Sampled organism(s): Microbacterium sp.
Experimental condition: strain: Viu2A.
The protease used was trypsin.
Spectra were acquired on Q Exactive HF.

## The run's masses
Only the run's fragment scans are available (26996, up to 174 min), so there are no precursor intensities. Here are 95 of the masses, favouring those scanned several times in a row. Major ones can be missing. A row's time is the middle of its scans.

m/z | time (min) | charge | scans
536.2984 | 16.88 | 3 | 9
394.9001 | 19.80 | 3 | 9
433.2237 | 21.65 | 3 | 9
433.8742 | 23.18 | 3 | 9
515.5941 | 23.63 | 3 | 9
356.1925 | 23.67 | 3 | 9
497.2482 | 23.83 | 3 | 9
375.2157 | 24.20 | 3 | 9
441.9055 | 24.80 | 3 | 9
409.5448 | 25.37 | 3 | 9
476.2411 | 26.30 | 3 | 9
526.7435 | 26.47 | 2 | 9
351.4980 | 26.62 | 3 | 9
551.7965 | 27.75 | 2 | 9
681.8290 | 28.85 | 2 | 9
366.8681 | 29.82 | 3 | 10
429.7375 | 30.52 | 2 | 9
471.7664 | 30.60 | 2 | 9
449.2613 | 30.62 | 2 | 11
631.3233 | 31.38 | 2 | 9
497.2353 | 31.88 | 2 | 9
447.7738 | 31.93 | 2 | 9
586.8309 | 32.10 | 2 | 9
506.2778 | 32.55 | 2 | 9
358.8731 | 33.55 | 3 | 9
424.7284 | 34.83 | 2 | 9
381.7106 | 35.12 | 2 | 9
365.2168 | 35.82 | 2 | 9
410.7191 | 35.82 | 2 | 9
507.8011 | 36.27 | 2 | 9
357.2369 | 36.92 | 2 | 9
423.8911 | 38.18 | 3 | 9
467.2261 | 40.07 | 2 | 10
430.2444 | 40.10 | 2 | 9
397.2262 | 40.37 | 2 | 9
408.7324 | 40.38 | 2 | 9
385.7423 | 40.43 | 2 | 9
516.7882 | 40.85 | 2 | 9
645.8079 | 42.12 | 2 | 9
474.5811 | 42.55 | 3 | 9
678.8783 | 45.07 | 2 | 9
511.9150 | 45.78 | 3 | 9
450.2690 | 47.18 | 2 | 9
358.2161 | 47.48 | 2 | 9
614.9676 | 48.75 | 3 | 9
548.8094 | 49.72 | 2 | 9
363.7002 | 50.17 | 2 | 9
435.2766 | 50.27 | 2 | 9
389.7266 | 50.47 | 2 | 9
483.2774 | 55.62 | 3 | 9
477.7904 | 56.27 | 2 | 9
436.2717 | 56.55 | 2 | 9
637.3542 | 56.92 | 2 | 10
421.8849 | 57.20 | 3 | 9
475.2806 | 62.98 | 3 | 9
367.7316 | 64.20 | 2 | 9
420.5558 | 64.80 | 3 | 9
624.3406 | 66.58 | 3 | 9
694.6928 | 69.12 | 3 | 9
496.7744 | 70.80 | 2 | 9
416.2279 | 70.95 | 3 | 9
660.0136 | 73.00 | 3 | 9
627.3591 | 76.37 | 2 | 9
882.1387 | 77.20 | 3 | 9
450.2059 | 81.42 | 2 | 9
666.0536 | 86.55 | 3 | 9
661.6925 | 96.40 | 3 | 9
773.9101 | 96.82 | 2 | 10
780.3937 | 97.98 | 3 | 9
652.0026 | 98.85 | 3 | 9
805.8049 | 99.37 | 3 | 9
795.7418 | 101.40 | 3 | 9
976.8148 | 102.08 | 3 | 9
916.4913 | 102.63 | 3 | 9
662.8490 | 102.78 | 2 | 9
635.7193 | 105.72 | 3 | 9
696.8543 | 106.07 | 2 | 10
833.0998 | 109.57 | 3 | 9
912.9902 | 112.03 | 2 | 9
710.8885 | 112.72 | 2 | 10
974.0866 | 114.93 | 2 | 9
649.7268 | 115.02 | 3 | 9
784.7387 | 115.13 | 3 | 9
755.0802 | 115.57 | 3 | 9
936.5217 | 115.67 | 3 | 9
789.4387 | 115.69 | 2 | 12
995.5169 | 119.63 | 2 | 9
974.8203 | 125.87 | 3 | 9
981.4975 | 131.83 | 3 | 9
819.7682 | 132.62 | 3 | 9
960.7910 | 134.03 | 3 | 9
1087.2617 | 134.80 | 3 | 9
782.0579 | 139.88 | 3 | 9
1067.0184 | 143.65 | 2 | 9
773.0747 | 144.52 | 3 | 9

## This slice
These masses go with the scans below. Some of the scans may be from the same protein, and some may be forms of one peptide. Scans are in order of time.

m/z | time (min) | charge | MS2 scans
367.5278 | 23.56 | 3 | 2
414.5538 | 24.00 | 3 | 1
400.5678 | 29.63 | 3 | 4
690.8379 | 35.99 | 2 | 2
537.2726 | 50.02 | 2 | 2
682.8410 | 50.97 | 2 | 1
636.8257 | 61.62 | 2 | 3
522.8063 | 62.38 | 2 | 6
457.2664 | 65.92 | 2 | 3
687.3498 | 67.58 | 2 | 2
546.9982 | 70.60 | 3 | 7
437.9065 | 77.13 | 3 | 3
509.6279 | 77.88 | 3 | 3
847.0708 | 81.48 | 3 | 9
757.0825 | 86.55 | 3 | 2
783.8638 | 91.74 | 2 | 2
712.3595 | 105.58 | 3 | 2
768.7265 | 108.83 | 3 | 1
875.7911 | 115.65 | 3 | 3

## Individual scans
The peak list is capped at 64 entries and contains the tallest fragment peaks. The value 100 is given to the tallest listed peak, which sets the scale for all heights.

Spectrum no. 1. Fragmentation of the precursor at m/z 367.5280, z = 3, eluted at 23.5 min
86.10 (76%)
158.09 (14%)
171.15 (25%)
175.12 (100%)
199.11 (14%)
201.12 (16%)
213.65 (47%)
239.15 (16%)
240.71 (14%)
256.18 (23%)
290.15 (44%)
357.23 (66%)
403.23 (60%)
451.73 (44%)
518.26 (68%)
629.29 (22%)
Peak annotations: 175.12 -> y1; 290.15 -> y2; 403.23 -> y3; 518.26 -> y4; 256.18 -> b2; 357.23 -> b3; 158.09 -> y1-NH3; 629.29 -> y5-H2O; 239.15 -> b2-NH3; 199.11 -> int TP; 86.10 -> L/I immonium
Candidates, best first:
1. VRTPEDLDR (confidence 99%)

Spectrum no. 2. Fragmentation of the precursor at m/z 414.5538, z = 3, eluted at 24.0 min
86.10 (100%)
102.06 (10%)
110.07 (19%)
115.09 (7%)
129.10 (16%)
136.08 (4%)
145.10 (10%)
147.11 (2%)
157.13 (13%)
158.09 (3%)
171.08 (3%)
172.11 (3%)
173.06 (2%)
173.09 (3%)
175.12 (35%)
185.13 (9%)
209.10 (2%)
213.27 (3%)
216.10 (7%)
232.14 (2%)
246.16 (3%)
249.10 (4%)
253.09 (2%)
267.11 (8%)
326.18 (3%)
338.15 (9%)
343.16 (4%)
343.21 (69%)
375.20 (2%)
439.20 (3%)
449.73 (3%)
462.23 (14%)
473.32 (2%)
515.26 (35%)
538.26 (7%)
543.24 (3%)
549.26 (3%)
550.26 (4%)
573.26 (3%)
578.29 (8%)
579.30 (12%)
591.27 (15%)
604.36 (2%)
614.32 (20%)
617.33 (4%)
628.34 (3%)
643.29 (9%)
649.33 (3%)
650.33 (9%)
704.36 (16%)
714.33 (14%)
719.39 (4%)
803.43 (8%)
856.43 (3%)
Peak annotations: 175.12 -> y1; 246.16 -> y2; 343.21 -> y3; 172.11 -> y3++; 515.26 -> y5; 628.34 -> y6; 614.32 -> b6; 158.09 -> y1-NH3; 326.18 -> y3-NH3; 173.06 -> int GD; 86.10 -> L/I immonium; 102.06 -> E immonium
Candidates, best first:
1. VKADAEIGDPAR (confidence 90%)
Probably mixed in: TAEHVIESAER/3 at m/z 414.54, with 173.09 -> b2; 375.20 -> y3; 439.20 -> b4; 462.23 -> y4; 538.26 -> b5; 591.27 -> y5; 704.36 -> y6; 803.43 -> y7

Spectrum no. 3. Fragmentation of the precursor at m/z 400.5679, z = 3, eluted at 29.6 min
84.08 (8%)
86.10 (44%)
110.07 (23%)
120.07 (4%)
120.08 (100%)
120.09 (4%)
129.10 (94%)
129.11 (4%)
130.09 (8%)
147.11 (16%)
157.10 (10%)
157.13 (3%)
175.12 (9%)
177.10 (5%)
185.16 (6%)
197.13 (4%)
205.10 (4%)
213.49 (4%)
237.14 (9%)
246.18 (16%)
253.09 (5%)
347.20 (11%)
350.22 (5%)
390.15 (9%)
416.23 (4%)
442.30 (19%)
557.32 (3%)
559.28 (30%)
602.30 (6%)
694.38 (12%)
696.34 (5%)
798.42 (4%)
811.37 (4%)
Peak annotations: 147.11 -> y1; 246.18 -> y2; 442.30 -> y4; 557.32 -> y5; 694.38 -> y6; 416.23 -> y7++; 157.10 -> b2; 130.09 -> y1-NH3; 129.10 -> a2; 197.13 -> int PV; 237.14 -> int VH; 253.09 -> int HD; 350.22 -> int IVH; 390.15 -> int HHD; 84.08 -> K-NH3 immonium; 86.10 -> L/I immonium; 110.07 -> H immonium
Candidates, best first:
1. GVIVHHDPVVK (confidence 99%)
Probably mixed in: FGAIDHPDTAR/3 at m/z 400.53, with 175.12 -> y1; 205.10 -> b2; 347.20 -> y3; 559.28 -> y5; 696.34 -> y6; 811.37 -> y7

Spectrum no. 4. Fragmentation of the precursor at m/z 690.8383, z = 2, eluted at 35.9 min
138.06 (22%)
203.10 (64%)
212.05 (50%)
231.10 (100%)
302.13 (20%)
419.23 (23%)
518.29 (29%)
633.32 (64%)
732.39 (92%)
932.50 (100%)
Peak annotations: 419.23 -> y4; 518.29 -> y5; 633.32 -> y6; 732.39 -> y7; 932.50 -> y9; 231.10 -> b2; 302.13 -> b3; 203.10 -> a2
Candidates, best first:
1. TEAM(+15.99)TVVDVNTGK (confidence 99%)

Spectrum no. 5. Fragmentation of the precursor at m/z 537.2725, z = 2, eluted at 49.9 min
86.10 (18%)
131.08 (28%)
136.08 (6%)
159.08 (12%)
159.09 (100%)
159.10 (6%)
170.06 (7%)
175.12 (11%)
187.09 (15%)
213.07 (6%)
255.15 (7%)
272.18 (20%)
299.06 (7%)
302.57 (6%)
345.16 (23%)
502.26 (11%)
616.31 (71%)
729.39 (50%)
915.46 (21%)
Peak annotations: 175.12 -> y1; 502.26 -> y4; 616.31 -> y5; 729.39 -> y6; 915.46 -> y7; 159.08 -> b2; 345.16 -> b3; 131.08 -> a2; 86.10 -> L/I immonium; 159.09 -> W immonium
Candidates, best first:
1. SAWLNTPER (confidence 98%)

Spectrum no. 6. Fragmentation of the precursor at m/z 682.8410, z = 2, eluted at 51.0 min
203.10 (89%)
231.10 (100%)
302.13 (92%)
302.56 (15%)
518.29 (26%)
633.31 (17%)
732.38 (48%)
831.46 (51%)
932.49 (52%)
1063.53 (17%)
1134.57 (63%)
Relative to scan 4, this peptide measures about 15.99 Da lighter. Recurring here: that scan's b2, b3, y5, y6, y7 and y9.
Peak annotations: 518.29 -> y5; 633.31 -> y6; 732.38 -> y7; 831.46 -> y8; 932.49 -> y9; 1063.53 -> y10; 1134.57 -> y11; 231.10 -> b2; 302.13 -> b3; 203.10 -> a2
Candidates, best first:
1. TEAMTVVDVNTGK (confidence 99%)

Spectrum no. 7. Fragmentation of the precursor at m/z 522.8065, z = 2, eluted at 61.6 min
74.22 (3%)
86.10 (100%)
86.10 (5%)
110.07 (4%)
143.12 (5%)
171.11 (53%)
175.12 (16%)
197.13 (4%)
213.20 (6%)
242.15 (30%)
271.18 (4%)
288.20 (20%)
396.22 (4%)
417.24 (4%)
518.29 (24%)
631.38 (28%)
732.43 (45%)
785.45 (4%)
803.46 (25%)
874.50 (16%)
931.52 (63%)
Peak annotations: 175.12 -> y1; 288.20 -> y2; 417.24 -> y3; 518.29 -> y4; 631.38 -> y5; 732.43 -> y6; 803.46 -> y7; 874.50 -> y8; 931.52 -> y9; 171.11 -> b2; 242.15 -> b3; 271.18 -> y2-NH3; 785.45 -> y7-H2O; 396.22 -> b5-H2O; 143.12 -> a2; 86.10 -> L/I immonium
Candidates, best first:
1. IGAATLTELR (confidence 99%)

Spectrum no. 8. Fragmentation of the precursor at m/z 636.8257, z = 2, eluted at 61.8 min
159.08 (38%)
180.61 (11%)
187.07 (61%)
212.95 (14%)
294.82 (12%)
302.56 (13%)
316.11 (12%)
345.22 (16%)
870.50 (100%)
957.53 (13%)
Peak annotations: 870.50 -> y8; 187.07 -> b2; 159.08 -> a2
Candidates, best first:
1. DADTLGSLIDPR (confidence 60%)

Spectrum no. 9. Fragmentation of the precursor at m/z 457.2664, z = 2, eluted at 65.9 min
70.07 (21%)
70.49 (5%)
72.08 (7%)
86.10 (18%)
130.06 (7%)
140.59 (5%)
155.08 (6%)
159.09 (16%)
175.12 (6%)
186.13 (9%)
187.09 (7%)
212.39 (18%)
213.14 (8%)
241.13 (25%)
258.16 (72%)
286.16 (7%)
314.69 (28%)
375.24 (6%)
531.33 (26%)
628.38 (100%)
Peak annotations: 175.12 -> y1; 375.24 -> y3; 531.33 -> y5; 628.38 -> y6; 314.69 -> y6++; 286.16 -> b2; 258.16 -> a2; 155.08 -> int PG; 70.07 -> P immonium; 72.08 -> V immonium; 86.10 -> L/I immonium; 159.09 -> W immonium
Candidates, best first:
1. WVPGVLSR (confidence 99%)

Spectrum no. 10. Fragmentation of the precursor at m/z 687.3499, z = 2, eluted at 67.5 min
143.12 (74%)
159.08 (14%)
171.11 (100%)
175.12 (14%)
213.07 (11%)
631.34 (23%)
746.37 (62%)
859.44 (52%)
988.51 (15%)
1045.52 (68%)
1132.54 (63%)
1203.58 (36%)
Peak annotations: 175.12 -> y1; 631.34 -> y5; 746.37 -> y6; 859.44 -> y7; 988.51 -> y8; 1045.52 -> y9; 1132.54 -> y10; 1203.58 -> y11; 171.11 -> b2; 143.12 -> a2; 159.08 -> int AS
Candidates, best first:
1. GLASGEIDEDIVR (confidence 99%)

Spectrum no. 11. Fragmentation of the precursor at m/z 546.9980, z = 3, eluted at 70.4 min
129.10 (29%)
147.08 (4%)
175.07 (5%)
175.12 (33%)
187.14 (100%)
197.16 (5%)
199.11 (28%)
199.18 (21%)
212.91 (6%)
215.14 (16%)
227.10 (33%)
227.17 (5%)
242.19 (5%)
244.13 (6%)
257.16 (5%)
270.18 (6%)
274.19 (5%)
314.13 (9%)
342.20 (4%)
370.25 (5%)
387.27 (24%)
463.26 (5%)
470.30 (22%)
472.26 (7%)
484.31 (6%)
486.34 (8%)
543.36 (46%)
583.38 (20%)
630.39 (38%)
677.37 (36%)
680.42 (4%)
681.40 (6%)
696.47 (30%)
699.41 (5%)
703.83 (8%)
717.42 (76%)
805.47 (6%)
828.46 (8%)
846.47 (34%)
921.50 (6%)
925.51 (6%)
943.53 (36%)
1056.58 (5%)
Peak annotations: 175.12 -> y1; 274.19 -> y2; 387.27 -> y3; 486.34 -> y4; 543.36 -> y5; 630.39 -> y6; 717.42 -> y7; 846.47 -> y8; 943.53 -> y9; 472.26 -> y9++; 1056.58 -> y10; 227.17 -> b2; 484.31 -> b4; 583.38 -> b5; 696.47 -> b6; 257.16 -> y2-NH3; 370.25 -> y3-NH3; 699.41 -> y7-H2O; 828.46 -> y8-H2O; 925.51 -> y9-H2O; 463.26 -> y9-H2O++; 199.18 -> a2; 147.08 -> int SS-CO; 175.07 -> int SS; 199.11 -> int PE-CO; 227.10 -> int PE; 242.19 -> int LK; 244.13 -> int SGV; 270.18 -> int GVI; 314.13 -> int PES; 342.20 -> int EVL; 470.30 -> int LKEV
Candidates, best first:
1. ILKEVLPESSGVIVR (confidence 99%)

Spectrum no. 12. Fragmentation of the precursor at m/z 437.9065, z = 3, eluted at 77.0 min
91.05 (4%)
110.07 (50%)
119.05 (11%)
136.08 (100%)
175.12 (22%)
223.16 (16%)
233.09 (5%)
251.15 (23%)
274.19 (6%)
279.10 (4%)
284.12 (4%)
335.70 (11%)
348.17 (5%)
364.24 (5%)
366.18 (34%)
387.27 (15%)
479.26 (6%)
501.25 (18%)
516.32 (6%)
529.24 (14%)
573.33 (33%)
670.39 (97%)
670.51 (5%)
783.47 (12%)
Peak annotations: 175.12 -> y1; 274.19 -> y2; 387.27 -> y3; 516.32 -> y4; 573.33 -> y5; 670.39 -> y6; 335.70 -> y6++; 783.47 -> y7; 279.10 -> b2; 529.24 -> b4; 501.25 -> a4; 223.16 -> int LH-CO; 251.15 -> int LH; 284.12 -> int PGE; 364.24 -> int LHI; 366.18 -> int DLH; 479.26 -> int DLHI; 110.07 -> H immonium; 136.08 -> Y immonium
Candidates, best first:
1. YDLHIPGELVR (confidence 99%)

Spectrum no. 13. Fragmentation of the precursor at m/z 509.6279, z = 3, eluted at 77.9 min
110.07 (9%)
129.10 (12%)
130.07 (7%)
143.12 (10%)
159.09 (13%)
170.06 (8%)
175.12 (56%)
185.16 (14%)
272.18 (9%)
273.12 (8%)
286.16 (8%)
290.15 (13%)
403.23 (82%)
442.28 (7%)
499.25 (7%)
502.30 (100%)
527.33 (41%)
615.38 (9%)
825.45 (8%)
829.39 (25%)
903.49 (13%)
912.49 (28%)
Peak annotations: 175.12 -> y1; 290.15 -> y2; 403.23 -> y3; 502.30 -> y4; 615.38 -> y5; 903.49 -> y9; 527.33 -> b4; 912.49 -> b9; 273.12 -> y2-NH3; 286.16 -> int VW; 499.25 -> int PSGGSL; 159.09 -> W immonium
Candidates, best first:
1. KVWLPSGGSLVIDR (confidence 99%)

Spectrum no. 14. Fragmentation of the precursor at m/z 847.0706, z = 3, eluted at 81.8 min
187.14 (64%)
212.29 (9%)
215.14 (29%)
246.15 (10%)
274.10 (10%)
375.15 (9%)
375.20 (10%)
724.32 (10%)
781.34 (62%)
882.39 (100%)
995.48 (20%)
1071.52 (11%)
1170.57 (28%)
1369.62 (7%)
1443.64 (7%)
Peak annotations: 246.15 -> y2; 375.20 -> y3; 724.32 -> y6; 781.34 -> y7; 882.39 -> y8; 995.48 -> y9; 1369.62 -> y13; 215.14 -> b2; 1071.52 -> b10; 1170.57 -> b11; 187.14 -> a2; 274.10 -> int TGD; 375.15 -> int TGDT
Candidates, best first:
1. TLEATFDHGVVTGDTITGGYEEAR (confidence 90%)

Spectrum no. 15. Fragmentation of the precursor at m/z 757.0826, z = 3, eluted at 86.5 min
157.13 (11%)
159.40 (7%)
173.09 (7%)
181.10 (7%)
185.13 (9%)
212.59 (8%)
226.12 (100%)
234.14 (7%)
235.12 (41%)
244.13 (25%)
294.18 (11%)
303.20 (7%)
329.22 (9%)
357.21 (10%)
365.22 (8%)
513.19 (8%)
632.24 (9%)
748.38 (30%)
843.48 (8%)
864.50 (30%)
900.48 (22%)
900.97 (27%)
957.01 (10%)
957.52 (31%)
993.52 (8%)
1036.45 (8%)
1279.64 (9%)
Peak annotations: 303.20 -> y3; 900.48 -> y17++; 957.01 -> y18++; 173.09 -> b2; 244.13 -> b3; 357.21 -> b4; 843.48 -> y8-H2O; 226.12 -> b3-H2O; 329.22 -> a4; 157.13 -> int AL-CO; 185.13 -> int AL; 900.97 -> y17++ 13C
Candidates, best first:
1. ATALLDSGANLQRPLWASTGVK (confidence 60%)
Probably mixed in: HPDANDPFAALAFK/2 at m/z 757.38, with 235.12 -> b2; 294.18 -> y2; 365.22 -> y3; 864.50 -> y8; 1036.45 -> b10; 1279.64 -> y12

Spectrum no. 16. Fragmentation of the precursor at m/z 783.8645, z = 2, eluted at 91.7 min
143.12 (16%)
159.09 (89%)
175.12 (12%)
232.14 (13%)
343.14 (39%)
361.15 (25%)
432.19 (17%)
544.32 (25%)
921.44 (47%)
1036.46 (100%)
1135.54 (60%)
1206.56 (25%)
Peak annotations: 175.12 -> y1; 232.14 -> y2; 544.32 -> y6; 921.44 -> y9; 1036.46 -> y10; 1135.54 -> y11; 1206.56 -> y12; 361.15 -> b3; 432.19 -> b4; 343.14 -> b3-H2O; 159.09 -> W immonium
Candidates, best first:
1. SSWAVDFDDAGAIGR (confidence 99%)

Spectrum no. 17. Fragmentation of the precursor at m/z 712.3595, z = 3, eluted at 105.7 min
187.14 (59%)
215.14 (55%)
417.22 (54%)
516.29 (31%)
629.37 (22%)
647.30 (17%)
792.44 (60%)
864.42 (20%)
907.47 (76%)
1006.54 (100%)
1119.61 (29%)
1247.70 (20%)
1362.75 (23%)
Peak annotations: 417.22 -> y3; 516.29 -> y4; 629.37 -> y5; 792.44 -> y6; 907.47 -> y7; 1006.54 -> y8; 1119.61 -> y9; 1247.70 -> y10; 1362.75 -> y11; 215.14 -> b2; 187.14 -> a2
Candidates, best first:
1. ITDEGDAADKLVDYLVQNR (confidence 99%)

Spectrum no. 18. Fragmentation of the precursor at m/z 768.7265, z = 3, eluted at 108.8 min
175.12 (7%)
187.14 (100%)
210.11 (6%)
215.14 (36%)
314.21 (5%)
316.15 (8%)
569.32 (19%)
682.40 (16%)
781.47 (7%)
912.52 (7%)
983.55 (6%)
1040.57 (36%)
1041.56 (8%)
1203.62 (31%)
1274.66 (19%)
Peak annotations: 175.12 -> y1; 569.32 -> y5; 682.40 -> y6; 781.47 -> y7; 912.52 -> y8; 983.55 -> y9; 1040.57 -> y10; 1203.62 -> y11; 1274.66 -> y12; 215.14 -> b2; 314.21 -> b3; 187.14 -> a2; 316.15 -> int VDT
Candidates, best first:
1. TIVDTISDNAAYGAMVLGTVHR (confidence 99%)

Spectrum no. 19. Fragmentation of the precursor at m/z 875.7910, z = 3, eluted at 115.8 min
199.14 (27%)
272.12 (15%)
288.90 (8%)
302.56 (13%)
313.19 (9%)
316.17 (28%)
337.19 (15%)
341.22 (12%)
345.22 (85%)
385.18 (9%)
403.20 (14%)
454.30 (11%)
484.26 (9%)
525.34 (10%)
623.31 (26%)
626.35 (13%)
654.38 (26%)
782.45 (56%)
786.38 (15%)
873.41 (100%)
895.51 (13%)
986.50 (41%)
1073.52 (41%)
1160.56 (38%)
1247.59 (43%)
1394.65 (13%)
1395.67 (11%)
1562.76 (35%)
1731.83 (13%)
Peak annotations: 345.22 -> y3; 623.31 -> y5; 786.38 -> y6; 873.41 -> y7; 986.50 -> y8; 1073.52 -> y9; 1160.56 -> y10; 1247.59 -> y11; 1394.65 -> y12; 1562.76 -> y14; 199.14 -> b2; 454.30 -> b5; 525.34 -> b6; 654.38 -> b7; 782.45 -> b9; 895.51 -> b10; 385.18 -> y6-NH3++; 272.12 -> int AAE; 316.17 -> int PAF; 337.19 -> int PAPA; 403.20 -> int PAFS
Candidates, best first:
1. VVIAAAEAGIPAPAFSSSLSYYDGIR (confidence 99%)

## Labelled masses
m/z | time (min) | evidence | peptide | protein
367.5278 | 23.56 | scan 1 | VRTPEDLDR | hpaD
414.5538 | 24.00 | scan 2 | VKADAEIGDPAR | DEAD/DEAH box helicase (A0A4Y4B7R8)
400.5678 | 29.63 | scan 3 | GVIVHHDPVVK | Ribonuclease E (A0AAD3X5V5)
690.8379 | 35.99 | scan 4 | TEAM(+15.99)TVVDVNTGK | Ribonuclease E (A0AAD3X5V5)
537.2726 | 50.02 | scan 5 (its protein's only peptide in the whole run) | SAWLNTPER | Beta-lactamase family protein (A0AAD3X2K9) (rests on one peptide)
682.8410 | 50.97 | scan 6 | TEAMTVVDVNTGK | Ribonuclease E (A0AAD3X5V5)
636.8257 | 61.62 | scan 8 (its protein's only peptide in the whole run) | DADTLGSLIDPR (uncertain) | site-specific DNA-methyltransferase (adenine-specific) (A0AAJ5SIH8), if the peptide is right (rests on one peptide)
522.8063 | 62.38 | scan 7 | IGAATLTELR | polA
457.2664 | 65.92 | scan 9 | WVPGVLSR | Fumarylacetoacetate hydrolase family protein (A0ACD4B9J6)
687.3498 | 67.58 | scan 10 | GLASGEIDEDIVR | DEAD/DEAH box helicase (A0A4Y4B7R8)
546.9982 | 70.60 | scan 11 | ILKEVLPESSGVIVR | Ribonuclease E (A0AAD3X5V5)
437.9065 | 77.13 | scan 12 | YDLHIPGELVR | hpaD
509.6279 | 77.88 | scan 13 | KVWLPSGGSLVIDR | Ribonuclease E (A0AAD3X5V5)
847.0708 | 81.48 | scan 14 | TLEATFDHGVVTGDTITGGYEEAR | tal
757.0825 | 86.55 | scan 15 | ATALLDSGANLQRPLWASTGVK (uncertain) | tal, if the peptide is right
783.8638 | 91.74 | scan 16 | SSWAVDFDDAGAIGR | Glycine--tRNA ligase (A0ACD4B4R8)
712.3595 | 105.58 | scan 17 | ITDEGDAADKLVDYLVQNR | fixA
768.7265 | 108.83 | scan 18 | TIVDTISDNAAYGAMVLGTVHR | Fumarylacetoacetate hydrolase family protein (A0ACD4B9J6)
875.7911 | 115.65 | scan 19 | VVIAAAEAGIPAPAFSSSLSYYDGIR | gndA

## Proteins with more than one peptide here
- Scans 1 and 12: 2 peptides of 3,4-dihydroxyphenylacetate 2,3-dioxygenase (hpaD, A0ACD4B909, Microbacterium maritypicum). These scans cover residues 104-112 and 165-175 of its 387 residues.
- Scans 2 and 10: 2 peptides of DEAD/DEAH box helicase (F6W70_06750, A0A4Y4B7R8, Microbacterium maritypicum). These scans cover residues 65-76 and 495-507 of its 714 residues.
- Scans 3, 4, 6, 11 and 13: 4 peptides of Ribonuclease E (F6W70_09845, A0AAD3X5V5, Microbacterium maritypicum). These scans cover residues 434-448, 560-586 and 690-700 of its 864 residues.
- Scans 9 and 18: 2 peptides of Fumarylacetoacetate hydrolase family protein (NMQ05_05650, A0ACD4B9J6, Microbacterium maritypicum). These scans cover residues 151-172 and 181-188 of its 261 residues.